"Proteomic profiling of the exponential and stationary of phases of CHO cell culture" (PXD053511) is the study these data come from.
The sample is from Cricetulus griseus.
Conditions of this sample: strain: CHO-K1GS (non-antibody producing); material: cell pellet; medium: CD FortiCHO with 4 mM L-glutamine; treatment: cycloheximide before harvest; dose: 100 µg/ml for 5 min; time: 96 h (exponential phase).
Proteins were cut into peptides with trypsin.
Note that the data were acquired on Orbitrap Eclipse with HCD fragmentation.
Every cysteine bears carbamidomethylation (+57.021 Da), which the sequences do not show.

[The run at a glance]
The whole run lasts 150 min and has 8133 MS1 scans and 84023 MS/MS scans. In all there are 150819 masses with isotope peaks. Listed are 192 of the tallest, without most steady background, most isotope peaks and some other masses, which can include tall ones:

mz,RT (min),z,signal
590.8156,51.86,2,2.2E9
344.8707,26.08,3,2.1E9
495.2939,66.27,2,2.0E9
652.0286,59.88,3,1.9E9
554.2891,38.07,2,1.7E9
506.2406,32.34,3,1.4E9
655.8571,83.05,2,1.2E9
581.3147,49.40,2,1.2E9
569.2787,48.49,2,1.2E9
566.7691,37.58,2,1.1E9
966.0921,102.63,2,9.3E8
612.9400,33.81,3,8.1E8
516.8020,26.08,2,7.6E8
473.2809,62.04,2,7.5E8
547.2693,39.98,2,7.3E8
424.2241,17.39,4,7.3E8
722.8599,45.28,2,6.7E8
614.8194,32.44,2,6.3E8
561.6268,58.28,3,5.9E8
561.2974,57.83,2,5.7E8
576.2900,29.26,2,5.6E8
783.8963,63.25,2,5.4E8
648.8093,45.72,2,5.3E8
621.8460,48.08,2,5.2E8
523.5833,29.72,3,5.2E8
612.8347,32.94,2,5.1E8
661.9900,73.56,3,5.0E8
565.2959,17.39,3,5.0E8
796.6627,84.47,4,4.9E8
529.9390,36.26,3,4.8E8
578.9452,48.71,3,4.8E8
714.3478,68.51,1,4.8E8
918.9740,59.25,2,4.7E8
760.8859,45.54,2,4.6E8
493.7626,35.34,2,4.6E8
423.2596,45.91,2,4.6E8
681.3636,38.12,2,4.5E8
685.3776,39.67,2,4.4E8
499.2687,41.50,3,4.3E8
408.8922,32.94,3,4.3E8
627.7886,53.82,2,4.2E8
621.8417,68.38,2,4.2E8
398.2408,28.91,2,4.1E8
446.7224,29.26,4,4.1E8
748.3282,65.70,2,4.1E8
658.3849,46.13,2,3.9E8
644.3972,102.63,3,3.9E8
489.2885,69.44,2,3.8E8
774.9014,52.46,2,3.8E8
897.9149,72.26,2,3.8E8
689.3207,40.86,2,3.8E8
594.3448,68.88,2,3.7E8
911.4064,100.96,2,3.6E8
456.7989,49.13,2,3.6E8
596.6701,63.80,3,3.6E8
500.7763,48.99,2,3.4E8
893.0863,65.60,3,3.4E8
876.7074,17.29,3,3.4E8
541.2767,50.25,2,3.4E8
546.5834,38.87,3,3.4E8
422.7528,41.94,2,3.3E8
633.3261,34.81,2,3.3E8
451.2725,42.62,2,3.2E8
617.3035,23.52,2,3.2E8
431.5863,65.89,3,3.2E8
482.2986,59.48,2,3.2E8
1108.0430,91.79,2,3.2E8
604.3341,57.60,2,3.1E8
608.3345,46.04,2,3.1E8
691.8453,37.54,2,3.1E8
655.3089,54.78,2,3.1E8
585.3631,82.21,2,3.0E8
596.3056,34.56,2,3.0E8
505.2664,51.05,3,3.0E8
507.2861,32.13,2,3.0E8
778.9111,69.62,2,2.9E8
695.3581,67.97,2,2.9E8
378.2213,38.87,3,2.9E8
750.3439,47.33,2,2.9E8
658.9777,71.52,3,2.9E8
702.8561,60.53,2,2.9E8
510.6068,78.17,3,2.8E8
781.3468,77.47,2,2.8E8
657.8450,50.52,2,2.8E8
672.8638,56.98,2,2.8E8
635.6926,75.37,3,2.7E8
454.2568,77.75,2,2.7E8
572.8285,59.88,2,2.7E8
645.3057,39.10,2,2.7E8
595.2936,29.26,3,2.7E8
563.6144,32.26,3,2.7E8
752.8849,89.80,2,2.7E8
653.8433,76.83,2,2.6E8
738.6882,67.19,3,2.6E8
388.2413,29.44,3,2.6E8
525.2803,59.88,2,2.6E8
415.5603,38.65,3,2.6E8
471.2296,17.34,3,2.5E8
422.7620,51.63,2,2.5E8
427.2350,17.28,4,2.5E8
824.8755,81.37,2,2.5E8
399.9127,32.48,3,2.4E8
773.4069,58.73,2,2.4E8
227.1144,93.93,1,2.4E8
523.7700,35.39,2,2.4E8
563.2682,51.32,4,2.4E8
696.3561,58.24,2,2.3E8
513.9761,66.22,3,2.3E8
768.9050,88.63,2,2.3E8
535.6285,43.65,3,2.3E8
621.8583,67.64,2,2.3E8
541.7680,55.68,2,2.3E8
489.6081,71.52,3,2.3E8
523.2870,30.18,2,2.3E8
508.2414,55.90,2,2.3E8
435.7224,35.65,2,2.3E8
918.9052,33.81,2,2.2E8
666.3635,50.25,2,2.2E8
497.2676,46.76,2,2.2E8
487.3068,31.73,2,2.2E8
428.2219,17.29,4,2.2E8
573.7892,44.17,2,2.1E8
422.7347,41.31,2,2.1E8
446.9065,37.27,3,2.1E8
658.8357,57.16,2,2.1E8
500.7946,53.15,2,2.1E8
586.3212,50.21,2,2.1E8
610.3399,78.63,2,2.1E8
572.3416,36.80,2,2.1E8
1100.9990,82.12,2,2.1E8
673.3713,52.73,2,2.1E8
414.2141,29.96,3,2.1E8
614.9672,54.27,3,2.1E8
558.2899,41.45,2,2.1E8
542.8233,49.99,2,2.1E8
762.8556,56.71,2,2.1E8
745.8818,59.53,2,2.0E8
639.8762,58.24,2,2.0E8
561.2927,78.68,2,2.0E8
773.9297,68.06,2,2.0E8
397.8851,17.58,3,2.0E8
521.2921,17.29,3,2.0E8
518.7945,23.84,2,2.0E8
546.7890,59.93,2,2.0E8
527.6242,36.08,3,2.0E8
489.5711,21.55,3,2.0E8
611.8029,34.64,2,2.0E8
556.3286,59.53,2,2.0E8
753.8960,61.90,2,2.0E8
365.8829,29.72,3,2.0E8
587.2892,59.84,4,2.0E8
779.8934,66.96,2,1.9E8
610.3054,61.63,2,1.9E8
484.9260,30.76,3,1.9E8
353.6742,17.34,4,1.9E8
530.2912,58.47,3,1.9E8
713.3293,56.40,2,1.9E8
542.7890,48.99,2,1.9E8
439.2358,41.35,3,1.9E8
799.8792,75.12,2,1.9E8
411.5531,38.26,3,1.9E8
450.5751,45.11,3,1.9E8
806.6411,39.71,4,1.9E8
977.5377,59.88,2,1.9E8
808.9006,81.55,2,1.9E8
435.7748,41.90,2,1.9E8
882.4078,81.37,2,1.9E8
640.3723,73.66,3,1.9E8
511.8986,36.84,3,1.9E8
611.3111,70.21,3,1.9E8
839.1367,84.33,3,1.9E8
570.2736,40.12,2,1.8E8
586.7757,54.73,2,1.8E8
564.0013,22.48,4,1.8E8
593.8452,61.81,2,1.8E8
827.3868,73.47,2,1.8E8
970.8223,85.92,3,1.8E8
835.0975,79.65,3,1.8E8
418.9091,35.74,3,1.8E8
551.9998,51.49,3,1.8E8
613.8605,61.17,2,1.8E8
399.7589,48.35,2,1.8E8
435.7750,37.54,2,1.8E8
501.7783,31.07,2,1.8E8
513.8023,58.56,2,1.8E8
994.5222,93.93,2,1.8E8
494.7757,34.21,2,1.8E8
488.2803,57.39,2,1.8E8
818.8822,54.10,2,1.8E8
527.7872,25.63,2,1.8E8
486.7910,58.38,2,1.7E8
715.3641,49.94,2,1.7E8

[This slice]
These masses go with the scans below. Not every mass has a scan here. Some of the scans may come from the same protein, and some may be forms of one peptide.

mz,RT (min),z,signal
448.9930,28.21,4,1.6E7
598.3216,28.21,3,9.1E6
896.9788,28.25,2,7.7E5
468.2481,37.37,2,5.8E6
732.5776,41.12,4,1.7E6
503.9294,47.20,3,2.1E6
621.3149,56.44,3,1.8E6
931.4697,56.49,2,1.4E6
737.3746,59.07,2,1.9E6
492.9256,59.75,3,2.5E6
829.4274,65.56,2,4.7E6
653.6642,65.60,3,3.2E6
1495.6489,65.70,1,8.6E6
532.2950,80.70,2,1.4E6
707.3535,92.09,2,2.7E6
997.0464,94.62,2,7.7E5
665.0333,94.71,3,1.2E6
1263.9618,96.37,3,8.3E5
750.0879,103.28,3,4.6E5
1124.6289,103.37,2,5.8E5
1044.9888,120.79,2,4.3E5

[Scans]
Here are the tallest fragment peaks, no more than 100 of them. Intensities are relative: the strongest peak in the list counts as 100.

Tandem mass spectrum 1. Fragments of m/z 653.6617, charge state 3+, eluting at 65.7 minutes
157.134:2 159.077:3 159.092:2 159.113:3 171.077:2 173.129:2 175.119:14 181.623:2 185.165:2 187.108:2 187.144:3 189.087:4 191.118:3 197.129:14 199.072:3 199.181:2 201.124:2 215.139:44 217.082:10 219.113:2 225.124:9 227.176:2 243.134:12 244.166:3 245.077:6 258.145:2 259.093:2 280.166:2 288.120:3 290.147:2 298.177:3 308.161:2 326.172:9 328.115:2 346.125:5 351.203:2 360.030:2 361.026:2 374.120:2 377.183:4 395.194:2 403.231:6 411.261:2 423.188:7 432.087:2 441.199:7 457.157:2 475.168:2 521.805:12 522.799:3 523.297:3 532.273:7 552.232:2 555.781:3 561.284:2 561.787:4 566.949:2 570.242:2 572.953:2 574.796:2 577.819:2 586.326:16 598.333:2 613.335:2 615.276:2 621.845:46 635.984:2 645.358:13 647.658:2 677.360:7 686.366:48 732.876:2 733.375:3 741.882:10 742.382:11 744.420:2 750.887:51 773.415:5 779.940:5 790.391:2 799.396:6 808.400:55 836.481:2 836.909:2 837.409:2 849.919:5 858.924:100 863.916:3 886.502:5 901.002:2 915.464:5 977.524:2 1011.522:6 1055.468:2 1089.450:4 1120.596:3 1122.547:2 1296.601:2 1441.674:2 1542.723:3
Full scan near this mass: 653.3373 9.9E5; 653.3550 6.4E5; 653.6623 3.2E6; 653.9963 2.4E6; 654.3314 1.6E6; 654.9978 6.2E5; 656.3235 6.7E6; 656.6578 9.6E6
ID: ELTDEEAERLQLEIDR
Confidence: 99%
What each peak is:
175.12	y1
290.15	y2
403.23	y3
532.27	y4
645.36	y5
773.42	y6
886.50	y7
521.81	y8 2+
586.33	y9 2+
621.85	y10 2+
686.37	y11 2+
750.89	y12 2+
808.40	y13 2+
858.92	y14 2+
572.95	y14 3+
915.46	y15 2+
243.13	b2
577.82	y9-NH3 2+
613.34	y10-NH3 2+
677.36	y11-H2O 2+
741.88	y12-H2O 2+
799.40	y13-H2O 2+
849.92	y14-H2O 2+
225.12	b2-H2O
326.17	b3-H2O
441.20	b4-H2O
570.24	b5-H2O
1055.47	b9-H2O
1296.60	b11-H2O
215.14	a2
647.66	precursor-H2O 3+
189.09	internal TD-CO
199.07	internal TD-H2O
217.08	internal TD
245.08	internal DE
259.09	internal EE
328.12	internal TDE-H2O
346.13	internal TDE
374.12	internal DEE
475.17	internal TDEE
742.38	y12-H2O 2+ 13C

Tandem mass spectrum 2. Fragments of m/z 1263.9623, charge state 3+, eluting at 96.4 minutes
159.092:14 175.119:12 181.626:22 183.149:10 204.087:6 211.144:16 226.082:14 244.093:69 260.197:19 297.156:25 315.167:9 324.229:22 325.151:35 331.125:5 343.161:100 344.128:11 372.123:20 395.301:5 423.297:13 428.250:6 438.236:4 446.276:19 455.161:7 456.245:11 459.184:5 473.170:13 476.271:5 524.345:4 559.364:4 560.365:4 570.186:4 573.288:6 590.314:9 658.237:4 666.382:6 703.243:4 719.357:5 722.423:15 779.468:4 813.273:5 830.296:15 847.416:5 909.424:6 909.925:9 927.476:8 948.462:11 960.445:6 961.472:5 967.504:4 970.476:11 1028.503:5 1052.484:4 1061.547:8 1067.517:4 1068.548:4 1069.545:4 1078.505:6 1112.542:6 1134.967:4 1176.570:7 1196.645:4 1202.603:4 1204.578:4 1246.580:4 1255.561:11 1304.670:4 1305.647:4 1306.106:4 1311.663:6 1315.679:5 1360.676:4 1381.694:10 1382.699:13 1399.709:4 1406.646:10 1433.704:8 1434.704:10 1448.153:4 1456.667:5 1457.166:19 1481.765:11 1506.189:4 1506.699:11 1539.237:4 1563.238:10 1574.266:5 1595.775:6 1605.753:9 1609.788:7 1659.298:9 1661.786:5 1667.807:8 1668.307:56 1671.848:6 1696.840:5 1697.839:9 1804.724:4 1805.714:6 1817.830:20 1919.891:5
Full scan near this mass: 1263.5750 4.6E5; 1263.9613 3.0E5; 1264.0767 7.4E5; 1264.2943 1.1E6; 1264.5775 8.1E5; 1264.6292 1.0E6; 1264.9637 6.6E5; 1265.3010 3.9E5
ID: ENVIPLLVTSNSDQFLTTPDGDEKDITQENSELK
Confidence: 99%
What each peak is:
260.20	y2
476.27	y4
590.31	y5
719.36	y6
847.42	y7
948.46	y8
1061.55	y9
1176.57	y10
1304.67	y11
1433.70	y12
1605.75	y14
1817.83	y16
909.42	y16 2+
1204.58	y21 2+
1456.67	y26 2+
1506.19	y27 2+
1667.81	y30 2+
244.09	b2
343.16	b3
456.25	b4
666.38	b6
779.47	b7
573.29	y5-NH3
1448.15	y26-NH3 2+
1659.30	y30-NH3 2+
226.08	b2-H2O
325.15	b3-H2O
438.24	b4-H2O
315.17	a3
428.25	a4
183.15	internal IP-CO
211.14	internal IP
324.23	internal IPL
331.13	internal SDQ
423.30	internal VIPL
459.18	internal QENS
524.35	internal PLLVT
909.93	y16 2+ 13C
1434.70	y12 13C
1506.70	y27 2+ 13C

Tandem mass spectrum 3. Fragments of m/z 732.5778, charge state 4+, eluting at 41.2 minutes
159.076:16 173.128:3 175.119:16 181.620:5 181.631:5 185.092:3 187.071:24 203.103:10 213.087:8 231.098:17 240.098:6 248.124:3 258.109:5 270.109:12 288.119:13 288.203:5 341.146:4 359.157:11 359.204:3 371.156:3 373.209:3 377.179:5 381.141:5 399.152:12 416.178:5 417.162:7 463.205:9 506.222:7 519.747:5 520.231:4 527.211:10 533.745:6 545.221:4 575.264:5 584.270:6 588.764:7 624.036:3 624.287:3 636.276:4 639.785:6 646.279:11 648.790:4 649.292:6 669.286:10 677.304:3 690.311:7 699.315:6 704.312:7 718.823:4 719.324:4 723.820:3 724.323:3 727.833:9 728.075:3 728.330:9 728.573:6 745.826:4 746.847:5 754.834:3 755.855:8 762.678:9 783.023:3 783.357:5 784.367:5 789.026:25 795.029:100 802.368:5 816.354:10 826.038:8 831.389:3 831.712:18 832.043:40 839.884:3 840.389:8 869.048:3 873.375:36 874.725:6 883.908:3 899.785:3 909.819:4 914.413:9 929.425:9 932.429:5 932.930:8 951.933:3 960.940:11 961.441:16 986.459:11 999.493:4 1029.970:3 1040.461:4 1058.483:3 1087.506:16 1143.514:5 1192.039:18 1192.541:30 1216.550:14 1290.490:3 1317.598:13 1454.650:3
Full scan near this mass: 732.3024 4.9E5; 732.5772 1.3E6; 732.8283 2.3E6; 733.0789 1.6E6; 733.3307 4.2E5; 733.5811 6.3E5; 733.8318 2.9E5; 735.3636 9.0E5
ID: GETEQPGGGGHGPSPQHTETLGFYESDR
Confidence: 99%
What each peak is:
175.12	y1
377.18	y3
506.22	y4
669.29	y5
816.35	y6
873.38	y7
986.46	y8
1087.51	y9
1216.55	y10
1317.60	y11
1454.65	y12
727.83	y12 2+
840.39	y14 2+
883.91	y15 2+
932.43	y16 2+
960.94	y17 2+
1143.51	y22 2+
762.68	y22 3+
1192.04	y23 2+
795.03	y23 3+
914.41	y26 3+
187.07	b2
288.12	b3
417.16	b4
545.22	b5
718.82	y12-H2O 2+
719.32	y12-NH3 2+
831.39	y14-H2O 2+
951.93	y17-H2O 2+
270.11	b3-H2O
399.15	b4-H2O
527.21	b5-H2O
159.08	a2
728.08	precursor-H2O 4+
185.09	internal PS
203.10	internal ET-CO
213.09	internal ET-H2O
231.10	internal ET
240.10	internal EQ-H2O
258.11	internal EQ
341.15	internal TEQ-H2O
359.16	internal TEQ
463.21	internal PGGGGH
728.33	precursor-H2O 4+ 13C
932.93	y16 2+ 13C
961.44	y17 2+ 13C
1192.54	y23 2+ 13C

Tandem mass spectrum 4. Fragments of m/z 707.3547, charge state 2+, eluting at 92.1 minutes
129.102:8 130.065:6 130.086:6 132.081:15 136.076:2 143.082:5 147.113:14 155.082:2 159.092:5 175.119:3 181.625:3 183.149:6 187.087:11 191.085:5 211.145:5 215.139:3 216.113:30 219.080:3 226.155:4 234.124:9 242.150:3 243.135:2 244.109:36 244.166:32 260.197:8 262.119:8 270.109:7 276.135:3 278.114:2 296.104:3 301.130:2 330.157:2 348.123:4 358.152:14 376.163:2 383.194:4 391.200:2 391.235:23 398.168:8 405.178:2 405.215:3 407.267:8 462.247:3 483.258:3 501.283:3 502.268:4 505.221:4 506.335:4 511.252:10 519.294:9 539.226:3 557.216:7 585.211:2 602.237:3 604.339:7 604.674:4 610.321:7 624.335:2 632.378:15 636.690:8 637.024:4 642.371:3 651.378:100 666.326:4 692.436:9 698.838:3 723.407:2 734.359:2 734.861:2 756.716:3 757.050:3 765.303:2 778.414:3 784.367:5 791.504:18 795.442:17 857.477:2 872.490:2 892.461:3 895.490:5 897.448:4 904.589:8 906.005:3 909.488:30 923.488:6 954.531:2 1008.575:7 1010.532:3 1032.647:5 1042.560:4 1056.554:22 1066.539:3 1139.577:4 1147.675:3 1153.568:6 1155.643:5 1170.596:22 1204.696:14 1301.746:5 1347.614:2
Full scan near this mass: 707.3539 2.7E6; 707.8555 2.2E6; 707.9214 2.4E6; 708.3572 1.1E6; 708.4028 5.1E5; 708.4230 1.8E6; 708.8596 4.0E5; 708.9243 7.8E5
ID: GWNFNYLQFPK
Confidence: 99%
What each peak is:
147.11	y1
244.17	y2
391.24	y3
519.29	y4
632.38	y5
795.44	y6
909.49	y7
1056.55	y8
1170.60	y9
244.11	b2
358.15	b3
505.22	b4
129.10	y1-H2O
130.09	y1-NH3
226.16	y2-H2O
501.28	y4-H2O
502.27	y4-NH3
778.41	y6-NH3
892.46	y7-NH3
1153.57	y9-NH3
602.24	b5-NH3
765.30	b6-NH3
216.11	a2
330.16	a3
698.84	precursor-NH3 2+
376.16	internal NFN
391.20	internal NYL
405.22	internal YLQ
539.23	internal NFNY
136.08	imm(Y)
159.09	imm(W)
Apparently also in the isolation window: IPGDQIVSVVFIK (2+), giving b2 211.15, y2 260.20, b4 383.19, y3 407.27, y4 506.34, b5 511.25, b6 624.34, y6 692.44, b7 723.41, y7 791.50, y8 904.59, b10 1008.58, y9 1032.65, y10 1147.68, b11 1155.64, y11 1204.70, y12 1301.75

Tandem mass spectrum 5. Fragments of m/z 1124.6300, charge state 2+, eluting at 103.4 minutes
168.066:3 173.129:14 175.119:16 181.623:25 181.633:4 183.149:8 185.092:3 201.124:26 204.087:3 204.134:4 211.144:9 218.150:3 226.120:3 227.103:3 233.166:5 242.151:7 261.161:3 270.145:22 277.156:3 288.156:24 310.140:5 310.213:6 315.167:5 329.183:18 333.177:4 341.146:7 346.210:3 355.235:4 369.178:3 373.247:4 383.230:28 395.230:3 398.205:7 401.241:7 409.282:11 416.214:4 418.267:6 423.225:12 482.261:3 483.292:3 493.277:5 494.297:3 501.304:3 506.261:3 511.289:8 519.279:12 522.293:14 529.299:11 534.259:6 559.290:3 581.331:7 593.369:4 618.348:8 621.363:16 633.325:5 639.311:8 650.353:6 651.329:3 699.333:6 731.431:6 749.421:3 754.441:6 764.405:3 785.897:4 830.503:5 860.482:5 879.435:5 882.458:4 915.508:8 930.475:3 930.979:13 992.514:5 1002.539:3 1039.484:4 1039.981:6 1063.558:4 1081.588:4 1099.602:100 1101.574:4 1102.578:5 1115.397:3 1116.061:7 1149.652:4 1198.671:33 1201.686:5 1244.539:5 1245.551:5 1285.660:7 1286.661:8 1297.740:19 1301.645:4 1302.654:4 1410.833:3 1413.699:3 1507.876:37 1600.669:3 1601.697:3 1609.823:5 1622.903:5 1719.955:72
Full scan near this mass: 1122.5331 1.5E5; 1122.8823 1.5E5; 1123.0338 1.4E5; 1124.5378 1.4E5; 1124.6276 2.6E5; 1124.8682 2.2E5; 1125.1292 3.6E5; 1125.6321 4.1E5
ID: SLSLQPDPIVVPGDVIVSVEGK
Confidence: 99%
What each peak is:
204.13	y2
333.18	y3
519.28	y5
618.35	y6
731.43	y7
830.50	y8
1099.60	y11
1198.67	y12
1297.74	y13
1410.83	y14
1507.88	y15
754.44	y15 2+
1622.90	y16
1719.96	y17
860.48	y17 2+
201.12	b2
288.16	b3
401.24	b4
529.30	b5
1149.65	b11
315.17	y3-H2O
1081.59	y11-H2O
915.51	y18-H2O 2+
270.15	b3-H2O
383.23	b4-H2O
511.29	b5-H2O
173.13	a2
373.25	a4
501.30	a5
183.15	internal PI-CO
211.14	internal PI
226.12	internal QP
242.15	internal LQ
310.14	internal PDP
310.21	internal PIV
329.18	internal SLQ
341.15	internal QPD
369.18	internal VPGD
409.28	internal PIVV
423.23	internal PDPI
482.26	internal PGDVI
522.29	internal PDPIV
581.33	internal PGDVIV
621.36	internal PDPIVV

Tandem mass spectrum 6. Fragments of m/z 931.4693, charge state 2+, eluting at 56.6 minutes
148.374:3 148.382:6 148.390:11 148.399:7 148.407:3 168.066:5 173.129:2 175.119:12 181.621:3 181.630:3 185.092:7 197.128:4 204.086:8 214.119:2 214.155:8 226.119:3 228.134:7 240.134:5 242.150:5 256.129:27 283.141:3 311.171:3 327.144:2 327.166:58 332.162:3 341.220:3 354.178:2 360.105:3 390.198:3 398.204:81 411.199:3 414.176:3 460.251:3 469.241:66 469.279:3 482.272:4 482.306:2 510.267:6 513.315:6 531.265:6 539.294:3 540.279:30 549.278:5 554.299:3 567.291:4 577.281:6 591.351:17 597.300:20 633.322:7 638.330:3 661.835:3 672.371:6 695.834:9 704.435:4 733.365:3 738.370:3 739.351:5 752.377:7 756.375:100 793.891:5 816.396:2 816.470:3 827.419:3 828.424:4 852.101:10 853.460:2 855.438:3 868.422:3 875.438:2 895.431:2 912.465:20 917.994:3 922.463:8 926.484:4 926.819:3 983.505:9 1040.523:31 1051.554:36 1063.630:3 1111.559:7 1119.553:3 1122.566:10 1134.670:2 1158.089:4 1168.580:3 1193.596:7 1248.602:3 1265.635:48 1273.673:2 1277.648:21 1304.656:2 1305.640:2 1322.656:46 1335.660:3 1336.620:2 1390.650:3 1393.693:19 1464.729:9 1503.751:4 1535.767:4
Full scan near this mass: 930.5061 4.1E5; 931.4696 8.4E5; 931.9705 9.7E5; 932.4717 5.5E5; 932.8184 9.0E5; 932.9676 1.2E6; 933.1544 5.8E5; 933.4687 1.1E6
ID: (+42.01)-AAAAAAAGPGAGAGVPGAGGGGGAR
Confidence: 99%
What each peak is:
175.12	y1
531.27	y7
756.38	y10
855.44	y11
912.47	y12
983.51	y13
1040.52	y14
1111.56	y15
1168.58	y16
1265.64	y17
633.32	y17 2+
1322.66	y18
661.84	y18 2+
1393.69	y19
1464.73	y20
1535.77	y21
185.09	b2
256.13	b3
327.17	b4
398.20	b5
469.24	b6
540.28	b7
597.30	b8
739.35	y10-NH3
895.43	y12-NH3
1248.60	y17-NH3
1305.64	y18-NH3
733.37	b10-H2O
228.13	a3
922.46	precursor-H2O 2+
197.13	internal VP
214.12	internal AAA
226.12	internal AGP
283.14	internal AGPG
311.17	internal GVPG
354.18	internal PGAGA
411.20	internal PGAGAG

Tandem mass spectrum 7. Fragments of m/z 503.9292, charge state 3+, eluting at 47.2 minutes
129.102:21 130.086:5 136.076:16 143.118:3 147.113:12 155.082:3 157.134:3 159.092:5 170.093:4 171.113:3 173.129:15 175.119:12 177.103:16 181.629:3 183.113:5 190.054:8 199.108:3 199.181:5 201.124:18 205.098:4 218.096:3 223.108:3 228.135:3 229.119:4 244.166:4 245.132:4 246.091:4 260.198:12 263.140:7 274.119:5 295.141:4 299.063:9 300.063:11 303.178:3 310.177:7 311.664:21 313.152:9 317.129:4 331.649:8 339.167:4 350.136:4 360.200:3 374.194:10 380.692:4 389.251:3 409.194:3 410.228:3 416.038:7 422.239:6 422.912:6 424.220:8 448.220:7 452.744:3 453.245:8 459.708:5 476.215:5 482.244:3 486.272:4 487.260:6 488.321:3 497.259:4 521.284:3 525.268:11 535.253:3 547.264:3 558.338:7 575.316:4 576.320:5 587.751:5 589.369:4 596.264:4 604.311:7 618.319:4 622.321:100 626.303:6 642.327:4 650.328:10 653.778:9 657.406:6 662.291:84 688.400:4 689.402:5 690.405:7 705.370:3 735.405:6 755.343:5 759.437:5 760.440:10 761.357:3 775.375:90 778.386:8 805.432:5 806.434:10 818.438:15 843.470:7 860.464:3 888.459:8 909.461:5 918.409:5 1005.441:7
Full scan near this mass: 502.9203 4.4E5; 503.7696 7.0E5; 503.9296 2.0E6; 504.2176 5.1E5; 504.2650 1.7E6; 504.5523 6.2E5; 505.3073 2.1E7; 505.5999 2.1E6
ID: FRNEDIIPTNYK
Confidence: 99%
What each peak is:
147.11	y1
310.18	y2
424.22	y3
525.27	y4
263.14	y4 2+
622.32	y5
311.66	y5 2+
735.41	y6
547.26	b4
662.29	b5
331.65	b5 2+
775.38	b6
888.46	b7
129.10	y1-H2O
130.09	y1-NH3
604.31	y5-H2O
860.46	a7
171.11	internal PT-CO
199.11	internal PT
201.12	internal DI-CO
229.12	internal DI
295.14	internal PTN-H2O
313.15	internal PTN
476.22	internal PTNY
136.08	imm(Y)
Apparently also in the isolation window: NMALSIAER (2+), giving y1 175.12, b2 246.09, b3 317.13, y5 575.32, y6 688.40, y7 759.44

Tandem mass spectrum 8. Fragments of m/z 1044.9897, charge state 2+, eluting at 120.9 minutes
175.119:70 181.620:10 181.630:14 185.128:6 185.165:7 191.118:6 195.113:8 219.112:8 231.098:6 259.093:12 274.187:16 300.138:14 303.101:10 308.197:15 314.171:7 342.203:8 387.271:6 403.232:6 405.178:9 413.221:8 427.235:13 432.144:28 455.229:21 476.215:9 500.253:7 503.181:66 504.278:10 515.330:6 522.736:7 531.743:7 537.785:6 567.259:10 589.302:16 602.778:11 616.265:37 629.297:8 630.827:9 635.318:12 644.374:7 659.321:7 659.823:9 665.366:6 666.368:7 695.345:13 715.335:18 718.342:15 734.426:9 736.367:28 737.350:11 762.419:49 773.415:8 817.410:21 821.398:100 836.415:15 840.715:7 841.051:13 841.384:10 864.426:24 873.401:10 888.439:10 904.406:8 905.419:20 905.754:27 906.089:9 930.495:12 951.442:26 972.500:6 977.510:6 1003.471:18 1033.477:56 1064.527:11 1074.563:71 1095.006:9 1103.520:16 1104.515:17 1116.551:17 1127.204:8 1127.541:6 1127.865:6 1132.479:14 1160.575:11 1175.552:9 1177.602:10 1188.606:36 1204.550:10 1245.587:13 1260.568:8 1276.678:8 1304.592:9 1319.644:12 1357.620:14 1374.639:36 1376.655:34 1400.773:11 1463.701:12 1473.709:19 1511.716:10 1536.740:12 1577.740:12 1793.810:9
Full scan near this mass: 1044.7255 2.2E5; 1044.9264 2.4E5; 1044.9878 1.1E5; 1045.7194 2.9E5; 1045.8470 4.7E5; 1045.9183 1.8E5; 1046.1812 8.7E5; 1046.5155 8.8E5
ID: (+42.01)-MEEALVEELDDEEQLVR
Confidence: 99%
What each peak is:
175.12	y1
274.19	y2
387.27	y3
515.33	y4
644.37	y5
773.42	y6
888.44	y7
1003.47	y8
1116.55	y9
1245.59	y10
1374.64	y11
1473.71	y12
737.35	y12 2+
303.10	b2
432.14	b3
503.18	b4
616.27	b5
715.34	b6
1357.62	y11-NH3
314.17	internal EAL
342.20	internal LVE
Apparently also in the isolation window: AFADALEVIPMALSENSGMNPIQTMTEVR (3+), giving b2 219.11, y3 403.23, b4 405.18, b5 476.22, y4 504.28, b6 589.30, y5 635.32, b7 718.34, y6 736.37, b8 817.41, y7 864.43, b9 930.50, y8 977.51, y9 1074.56, y10 1188.61, y11 1319.64, y13 1463.70, y14 1577.74, y16 1793.81

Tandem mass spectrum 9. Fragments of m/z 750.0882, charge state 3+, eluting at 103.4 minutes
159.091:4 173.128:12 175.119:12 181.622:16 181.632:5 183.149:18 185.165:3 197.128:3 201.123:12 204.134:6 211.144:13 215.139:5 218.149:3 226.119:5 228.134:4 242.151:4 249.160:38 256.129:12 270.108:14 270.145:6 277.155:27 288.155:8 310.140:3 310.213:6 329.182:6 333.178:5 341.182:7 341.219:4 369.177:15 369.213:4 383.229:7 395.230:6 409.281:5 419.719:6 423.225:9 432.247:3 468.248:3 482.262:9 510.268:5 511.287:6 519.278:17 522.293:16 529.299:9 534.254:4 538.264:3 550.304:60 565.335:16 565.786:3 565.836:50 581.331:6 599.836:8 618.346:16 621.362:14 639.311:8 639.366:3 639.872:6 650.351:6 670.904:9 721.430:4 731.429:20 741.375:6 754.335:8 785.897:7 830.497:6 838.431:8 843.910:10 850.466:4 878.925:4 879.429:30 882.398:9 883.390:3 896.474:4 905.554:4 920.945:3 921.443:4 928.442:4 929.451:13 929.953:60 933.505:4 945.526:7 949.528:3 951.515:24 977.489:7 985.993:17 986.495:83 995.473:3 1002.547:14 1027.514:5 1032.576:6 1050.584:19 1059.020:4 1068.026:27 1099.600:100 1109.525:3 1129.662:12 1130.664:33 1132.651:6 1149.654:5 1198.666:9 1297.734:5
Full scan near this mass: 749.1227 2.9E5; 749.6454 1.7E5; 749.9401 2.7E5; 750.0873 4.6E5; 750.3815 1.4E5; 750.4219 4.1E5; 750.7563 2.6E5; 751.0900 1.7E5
Same neutral mass as scan 5, in a different charge state and at about the same time. The peaks in common include scan 5's y3, y5, y6, y7, y8, y11, y12 and y13.
ID: SLSLQPDPIVVPGDVIVSVEGK
Confidence: 99%
What each peak is:
204.13	y2
333.18	y3
432.25	y4
519.28	y5
618.35	y6
731.43	y7
830.50	y8
945.53	y9
1002.55	y10
1099.60	y11
550.30	y11 2+
1198.67	y12
599.84	y12 2+
1297.73	y13
201.12	b2
288.16	b3
529.30	b5
741.38	b7
838.43	b8
951.52	b9
1050.58	b10
1149.65	b11
270.15	b3-H2O
383.23	b4-H2O
511.29	b5-H2O
933.51	b9-H2O
1032.58	b10-H2O
173.13	a2
270.11	internal PGD
310.14	internal PDP
310.21	internal PIV
329.18	internal SLQ
369.18	internal VPGD
409.28	internal PIVV
423.23	internal PDPI
482.26	internal PGDVI
522.29	internal PDPIV
581.33	internal PGDVIV
621.36	internal PDPIVV

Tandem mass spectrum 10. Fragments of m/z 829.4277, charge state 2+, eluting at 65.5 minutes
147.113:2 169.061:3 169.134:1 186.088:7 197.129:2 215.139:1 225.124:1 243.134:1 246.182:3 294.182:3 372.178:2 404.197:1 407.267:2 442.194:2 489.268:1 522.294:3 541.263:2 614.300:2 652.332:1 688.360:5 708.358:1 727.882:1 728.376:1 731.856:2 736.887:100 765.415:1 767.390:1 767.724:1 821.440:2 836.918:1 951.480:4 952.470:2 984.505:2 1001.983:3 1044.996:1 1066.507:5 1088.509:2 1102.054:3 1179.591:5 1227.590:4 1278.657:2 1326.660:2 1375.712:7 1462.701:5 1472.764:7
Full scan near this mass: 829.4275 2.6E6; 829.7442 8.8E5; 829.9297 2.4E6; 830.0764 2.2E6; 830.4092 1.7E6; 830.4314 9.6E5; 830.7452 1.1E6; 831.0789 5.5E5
ID: GQPPVIDGELYNEVK
Confidence: 99%
What each peak is:
147.11	y1
246.18	y2
489.27	y4
652.33	y5
765.42	y6
951.48	y8
1066.51	y9
1179.59	y10
1278.66	y11
1375.71	y12
688.36	y12 2+
1472.76	y13
736.89	y13 2+
186.09	b2
727.88	y13-H2O 2+
728.38	y13-NH3 2+
169.06	b2-NH3
169.13	internal PV-CO
197.13	internal PV
215.14	internal EL-CO
225.12	internal EL-H2O
243.13	internal EL
294.18	internal PPV
407.27	internal PPVI
522.29	internal PPVID

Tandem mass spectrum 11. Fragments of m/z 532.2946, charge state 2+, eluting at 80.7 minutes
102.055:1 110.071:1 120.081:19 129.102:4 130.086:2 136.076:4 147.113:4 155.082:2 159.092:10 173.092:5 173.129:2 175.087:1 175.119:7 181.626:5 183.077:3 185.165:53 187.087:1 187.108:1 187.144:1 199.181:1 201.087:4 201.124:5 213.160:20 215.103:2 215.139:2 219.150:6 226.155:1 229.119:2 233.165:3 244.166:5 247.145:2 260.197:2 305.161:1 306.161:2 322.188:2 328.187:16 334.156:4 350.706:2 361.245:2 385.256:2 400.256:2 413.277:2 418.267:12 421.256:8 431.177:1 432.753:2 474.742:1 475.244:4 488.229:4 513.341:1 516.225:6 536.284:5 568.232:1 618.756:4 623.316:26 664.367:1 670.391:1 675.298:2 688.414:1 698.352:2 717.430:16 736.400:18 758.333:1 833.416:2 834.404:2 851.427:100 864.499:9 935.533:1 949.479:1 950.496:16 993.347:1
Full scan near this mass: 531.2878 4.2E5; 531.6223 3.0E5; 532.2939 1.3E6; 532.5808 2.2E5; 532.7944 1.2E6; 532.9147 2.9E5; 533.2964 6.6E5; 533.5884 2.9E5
ID: IVDISDVFR
Confidence: 99%
What each peak is:
175.12	y1
322.19	y2
421.26	y3
536.28	y4
623.32	y5
736.40	y6
851.43	y7
950.50	y8
213.16	b2
328.19	b3
305.16	y2-NH3
833.42	y7-H2O
834.40	y7-NH3
185.17	a2
173.13	internal IS-CO
187.11	internal VD-CO
201.12	internal IS
215.10	internal VD
219.15	internal VF-CO
229.12	internal DI
247.15	internal VF
431.18	internal DISD
120.08	imm(F)
Apparently also in the isolation window: EAFWLGTLK (2+), giving y1 147.11, b2 201.09, y2 260.20, y3 361.25, y4 418.27, y6 717.43, y7 864.50, y8 935.53

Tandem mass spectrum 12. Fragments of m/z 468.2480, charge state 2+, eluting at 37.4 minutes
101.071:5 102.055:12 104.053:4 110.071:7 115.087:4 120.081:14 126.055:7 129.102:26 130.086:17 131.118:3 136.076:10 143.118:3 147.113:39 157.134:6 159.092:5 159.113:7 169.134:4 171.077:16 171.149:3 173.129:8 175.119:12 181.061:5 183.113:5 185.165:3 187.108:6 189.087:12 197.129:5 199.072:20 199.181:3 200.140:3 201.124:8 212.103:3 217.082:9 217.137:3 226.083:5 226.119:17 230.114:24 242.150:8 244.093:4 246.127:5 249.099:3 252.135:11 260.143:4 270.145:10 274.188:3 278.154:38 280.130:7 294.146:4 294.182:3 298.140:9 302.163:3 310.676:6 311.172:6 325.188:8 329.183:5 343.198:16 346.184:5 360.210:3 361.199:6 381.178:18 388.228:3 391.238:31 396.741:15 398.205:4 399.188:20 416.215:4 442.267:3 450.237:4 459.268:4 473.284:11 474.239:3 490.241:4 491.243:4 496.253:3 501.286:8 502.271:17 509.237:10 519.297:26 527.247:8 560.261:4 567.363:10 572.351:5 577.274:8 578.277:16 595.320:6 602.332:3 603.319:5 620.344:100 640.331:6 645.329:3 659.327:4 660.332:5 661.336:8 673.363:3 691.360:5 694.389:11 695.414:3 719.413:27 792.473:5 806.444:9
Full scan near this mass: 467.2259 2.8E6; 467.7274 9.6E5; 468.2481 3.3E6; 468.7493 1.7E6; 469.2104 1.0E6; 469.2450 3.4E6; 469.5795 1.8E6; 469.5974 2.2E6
ID: ESVTQIMK
Confidence: 99%
What each peak is:
147.11	y1
278.15	y2
391.24	y3
519.30	y4
620.34	y5
310.68	y5 2+
719.41	y6
360.21	y6 2+
806.44	y7
217.08	b2
129.10	y1-H2O
130.09	y1-NH3
260.14	y2-H2O
501.29	y4-H2O
502.27	y4-NH3
602.33	y5-H2O
603.32	y5-NH3
302.16	y5-NH3 2+
199.07	b2-H2O
298.14	b3-H2O
399.19	b4-H2O
527.25	b5-H2O
640.33	b6-H2O
102.06	a1
189.09	a2
159.11	internal SV-CO
173.13	internal VT-CO
183.11	internal VT-H2O
187.11	internal SV
201.12	internal VT
212.10	internal TQ-H2O
230.11	internal TQ
242.15	internal QI
311.17	internal VTQ-H2O
325.19	internal TQI-H2O
329.18	internal VTQ
343.20	internal TQI
416.22	internal SVTQ
442.27	internal VTQI
474.24	internal TQIM
101.07	imm(Q)
104.05	imm(M)

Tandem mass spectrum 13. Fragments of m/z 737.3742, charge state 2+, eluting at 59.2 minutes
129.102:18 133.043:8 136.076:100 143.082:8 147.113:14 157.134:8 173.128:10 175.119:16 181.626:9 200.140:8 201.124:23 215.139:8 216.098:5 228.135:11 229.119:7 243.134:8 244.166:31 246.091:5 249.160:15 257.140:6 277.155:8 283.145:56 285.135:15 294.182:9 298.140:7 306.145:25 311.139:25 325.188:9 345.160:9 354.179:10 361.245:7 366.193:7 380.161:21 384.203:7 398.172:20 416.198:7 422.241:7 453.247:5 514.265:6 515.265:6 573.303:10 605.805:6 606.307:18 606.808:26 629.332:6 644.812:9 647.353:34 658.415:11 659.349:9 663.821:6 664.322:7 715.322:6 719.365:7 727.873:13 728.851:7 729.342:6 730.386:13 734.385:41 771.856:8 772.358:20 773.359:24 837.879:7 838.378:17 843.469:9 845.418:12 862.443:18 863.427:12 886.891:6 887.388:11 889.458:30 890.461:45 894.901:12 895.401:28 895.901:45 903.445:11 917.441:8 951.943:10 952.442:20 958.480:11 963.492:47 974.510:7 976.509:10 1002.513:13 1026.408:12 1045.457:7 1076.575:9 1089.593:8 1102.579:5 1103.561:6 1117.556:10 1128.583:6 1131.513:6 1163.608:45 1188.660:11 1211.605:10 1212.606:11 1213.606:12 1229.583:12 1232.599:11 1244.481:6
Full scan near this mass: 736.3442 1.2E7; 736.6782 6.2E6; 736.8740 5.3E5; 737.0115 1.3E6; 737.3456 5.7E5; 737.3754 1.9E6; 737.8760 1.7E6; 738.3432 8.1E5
ID: FYSLTQSPQQFK
Confidence: 99%
What each peak is:
147.11	y1
294.18	y2
422.24	y3
647.35	y5
734.39	y6
862.44	y7
963.49	y8
1076.58	y9
1163.61	y10
311.14	b2
398.17	b3
129.10	y1-H2O
277.16	y2-NH3
845.42	y7-NH3
573.30	y10-H2O 2+
380.16	b3-H2O
283.15	a2
354.18	internal PQQ
136.08	imm(Y)

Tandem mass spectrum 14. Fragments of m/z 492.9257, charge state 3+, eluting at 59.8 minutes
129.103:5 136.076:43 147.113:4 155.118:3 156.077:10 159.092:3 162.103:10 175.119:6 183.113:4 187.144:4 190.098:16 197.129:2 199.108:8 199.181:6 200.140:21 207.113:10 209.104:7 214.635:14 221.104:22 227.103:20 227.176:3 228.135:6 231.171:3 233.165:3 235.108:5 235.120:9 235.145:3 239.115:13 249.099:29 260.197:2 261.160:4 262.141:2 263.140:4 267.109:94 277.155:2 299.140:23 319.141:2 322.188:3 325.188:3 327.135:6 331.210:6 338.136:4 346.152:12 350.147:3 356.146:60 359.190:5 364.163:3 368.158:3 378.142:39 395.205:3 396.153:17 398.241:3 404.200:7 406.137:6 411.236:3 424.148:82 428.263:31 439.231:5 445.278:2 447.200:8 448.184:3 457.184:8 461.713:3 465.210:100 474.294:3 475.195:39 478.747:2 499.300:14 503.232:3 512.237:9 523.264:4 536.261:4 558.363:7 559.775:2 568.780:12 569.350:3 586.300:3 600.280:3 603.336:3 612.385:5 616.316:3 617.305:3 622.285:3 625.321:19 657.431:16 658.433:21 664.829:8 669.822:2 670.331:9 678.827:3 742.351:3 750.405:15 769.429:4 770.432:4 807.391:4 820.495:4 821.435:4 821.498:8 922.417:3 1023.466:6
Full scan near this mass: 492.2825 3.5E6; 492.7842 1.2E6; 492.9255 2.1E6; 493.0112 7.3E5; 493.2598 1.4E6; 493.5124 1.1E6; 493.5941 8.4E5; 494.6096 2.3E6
ID: NILLTDHFQYGR
Confidence: 90%
What each peak is:
175.12	y1
395.21	y3
523.26	y4
670.33	y5
807.39	y6
404.20	y6 2+
922.42	y7
461.71	y7 2+
1023.47	y8
512.24	y8 2+
568.78	y9 2+
625.32	y10 2+
228.14	b2
503.23	y8-H2O 2+
559.78	y9-H2O 2+
616.32	y10-H2O 2+
200.14	a2
136.08	imm(Y)
Apparently also in the isolation window: YYVLNALK (2+), giving y1 147.11, y2 260.20, b2 327.14, y4 445.28, y5 558.36, y6 657.43, y7 820.50

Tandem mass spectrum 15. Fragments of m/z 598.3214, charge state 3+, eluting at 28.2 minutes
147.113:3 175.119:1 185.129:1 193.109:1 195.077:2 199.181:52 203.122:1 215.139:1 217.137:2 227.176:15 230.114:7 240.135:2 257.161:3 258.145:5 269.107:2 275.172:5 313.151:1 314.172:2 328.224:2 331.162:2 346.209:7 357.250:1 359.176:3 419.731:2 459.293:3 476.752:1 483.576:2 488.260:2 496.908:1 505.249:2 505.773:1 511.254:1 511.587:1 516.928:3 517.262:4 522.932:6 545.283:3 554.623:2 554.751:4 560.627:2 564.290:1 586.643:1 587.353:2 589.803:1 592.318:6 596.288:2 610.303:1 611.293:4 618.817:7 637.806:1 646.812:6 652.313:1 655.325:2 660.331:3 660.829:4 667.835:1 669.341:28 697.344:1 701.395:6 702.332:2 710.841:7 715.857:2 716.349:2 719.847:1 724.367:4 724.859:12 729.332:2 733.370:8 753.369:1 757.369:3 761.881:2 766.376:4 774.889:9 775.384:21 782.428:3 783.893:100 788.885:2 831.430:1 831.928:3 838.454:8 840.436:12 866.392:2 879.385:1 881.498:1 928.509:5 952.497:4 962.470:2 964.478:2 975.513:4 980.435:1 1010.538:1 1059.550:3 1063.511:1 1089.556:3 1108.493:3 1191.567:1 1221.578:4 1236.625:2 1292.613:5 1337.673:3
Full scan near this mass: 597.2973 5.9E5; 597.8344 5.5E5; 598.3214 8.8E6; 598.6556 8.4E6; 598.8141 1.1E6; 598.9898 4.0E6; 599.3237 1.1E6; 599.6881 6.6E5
ID: LITQTFNHHNQLAQK
Confidence: 99%
What each peak is:
147.11	y1
275.17	y2
346.21	y3
459.29	y4
587.35	y5
701.40	y6
838.45	y7
419.73	y7 2+
975.51	y8
488.26	y8 2+
1089.56	y9
545.28	y9 2+
1236.63	y10
618.82	y10 2+
1337.67	y11
669.34	y11 2+
733.37	y12 2+
783.89	y13 2+
522.93	y13 3+
840.44	y14 2+
560.63	y14 3+
227.18	b2
328.22	b3
667.84	b11 2+
257.16	y2-H2O
258.15	y2-NH3
610.30	y10-NH3 2+
660.33	y11-H2O 2+
660.83	y11-NH3 2+
724.86	y12-NH3 2+
774.89	y13-H2O 2+
775.38	y13-NH3 2+
831.43	y14-H2O 2+
831.93	y14-NH3 2+
199.18	a2
592.32	precursor-H2O 3+
185.13	internal LA
215.14	internal IT
230.11	internal TQ
313.15	internal TQT-H2O
331.16	internal TQT

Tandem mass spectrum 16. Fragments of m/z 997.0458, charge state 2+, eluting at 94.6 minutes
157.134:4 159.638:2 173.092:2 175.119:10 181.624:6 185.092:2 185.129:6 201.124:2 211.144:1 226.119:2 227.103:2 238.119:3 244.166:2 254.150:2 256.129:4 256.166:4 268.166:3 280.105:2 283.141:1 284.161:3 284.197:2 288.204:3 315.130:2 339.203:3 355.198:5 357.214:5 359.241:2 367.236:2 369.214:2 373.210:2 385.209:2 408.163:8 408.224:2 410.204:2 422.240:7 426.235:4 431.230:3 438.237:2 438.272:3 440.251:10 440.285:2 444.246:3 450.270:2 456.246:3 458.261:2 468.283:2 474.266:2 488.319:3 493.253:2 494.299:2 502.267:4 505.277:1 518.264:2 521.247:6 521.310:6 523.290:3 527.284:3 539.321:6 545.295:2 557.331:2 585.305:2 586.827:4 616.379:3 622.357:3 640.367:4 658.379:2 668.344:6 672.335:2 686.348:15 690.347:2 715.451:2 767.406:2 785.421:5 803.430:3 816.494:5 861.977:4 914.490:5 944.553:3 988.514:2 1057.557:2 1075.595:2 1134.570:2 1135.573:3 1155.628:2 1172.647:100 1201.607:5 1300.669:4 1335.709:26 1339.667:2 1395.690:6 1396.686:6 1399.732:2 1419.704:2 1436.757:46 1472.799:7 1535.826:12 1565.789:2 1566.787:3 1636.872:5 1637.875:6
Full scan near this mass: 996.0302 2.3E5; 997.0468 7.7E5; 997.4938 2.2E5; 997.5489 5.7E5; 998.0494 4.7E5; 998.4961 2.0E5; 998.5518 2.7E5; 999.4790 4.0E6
ID: AIATTVTYPMQTVQSILR
Confidence: 99%
What each peak is:
175.12	y1
288.20	y2
488.32	y4
616.38	y5
715.45	y6
816.49	y7
944.55	y8
1075.60	y9
1172.65	y10
586.83	y10 2+
1335.71	y11
1436.76	y12
1535.83	y13
1636.87	y14
185.13	b2
256.17	b3
357.21	b4
458.26	b5
557.33	b6
658.38	b7
1155.63	y10-NH3
339.20	b4-H2O
440.25	b5-H2O
539.32	b6-H2O
640.37	b7-H2O
803.43	b8-H2O
157.13	a2
173.09	internal AT
201.12	internal TV
373.21	internal ATTV
1637.88	y14 13C

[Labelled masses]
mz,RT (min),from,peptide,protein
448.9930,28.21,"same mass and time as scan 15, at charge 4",LITQTFNHHNQLAQK,Nudc
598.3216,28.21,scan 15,LITQTFNHHNQLAQK,Nudc
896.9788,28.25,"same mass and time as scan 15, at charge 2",LITQTFNHHNQLAQK,Nudc
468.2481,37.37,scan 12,ESVTQIMK,Sgpl1
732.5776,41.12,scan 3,GETEQPGGGGHGPSPQHTETLGFYESDR,Tapt1
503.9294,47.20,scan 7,FRNEDIIPTNYK,Slc25a17
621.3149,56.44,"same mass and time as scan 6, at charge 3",(+42.01)-AAAAAAAGPGAGAGVPGAGGGGGAR,Sugar phosphate transporter domain-containing protein (A0A8C2QCZ9)
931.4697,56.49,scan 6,(+42.01)-AAAAAAAGPGAGAGVPGAGGGGGAR,Sugar phosphate transporter domain-containing protein (A0A8C2QCZ9)
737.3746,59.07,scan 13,FYSLTQSPQQFK,Dars2
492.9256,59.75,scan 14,NILLTDHFQYGR,Sugar phosphate transporter domain-containing protein (A0A8C2QCZ9)
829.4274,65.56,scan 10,GQPPVIDGELYNEVK,Nudc
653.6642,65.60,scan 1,ELTDEEAERLQLEIDR,Nudc
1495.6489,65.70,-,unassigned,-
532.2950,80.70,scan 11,IVDISDVFR,Dars2
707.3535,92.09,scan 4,GWNFNYLQFPK,Sgpl1
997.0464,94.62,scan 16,AIATTVTYPMQTVQSILR,Slc25a17
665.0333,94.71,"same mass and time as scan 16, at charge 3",AIATTVTYPMQTVQSILR,Slc25a17
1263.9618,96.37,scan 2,ENVIPLLVTSNSDQFLTTPDGDEKDITQENSELK,Tapt1
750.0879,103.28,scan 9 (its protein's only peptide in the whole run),SLSLQPDPIVVPGDVIVSVEGK,Gm2a (rests on one peptide)
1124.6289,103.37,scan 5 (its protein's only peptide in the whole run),SLSLQPDPIVVPGDVIVSVEGK,Gm2a (rests on one peptide)
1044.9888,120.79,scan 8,(+42.01)-MEEALVEELDDEEQLVR,Otud6b

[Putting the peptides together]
- Scans 1, 10 and 15: 3 peptides of Nuclear migration protein nudC (Nudc, A0A061IEW1). These scans cover residues 54-68, 106-121 and 213-227 of its 331 residues.
- Scans 2 and 3: 2 peptides of Transmembrane anterior posterior transformation 1 (Tapt1, A0A8C2QGI6). These scans cover residues 27-54 and 509-542 of its 564 residues.
- Scans 4 and 12: 2 peptides of Sphingosine-1-phosphate lyase 1 (Sgpl1, A0A9J7F126). These scans cover residues 539-549 and 574-581 of its 636 residues.
- Scans 6 and 14: 2 peptides of Sugar phosphate transporter domain-containing protein (A0A8C2QCZ9). These scans cover residues 2-26 and 387-398 of its 412 residues.
- Scans 7 and 16: 2 peptides of Peroxisomal membrane protein PMP34 (Slc25a17, G3IGY2). These scans cover residues 136-147 and 214-231 of its 307 residues.
- Scans 11 and 13: 2 peptides of Aspartate--tRNA ligase, mitochondrial (Dars2, G3GZL2). These scans cover residues 233-244 and 338-346 of its 651 residues.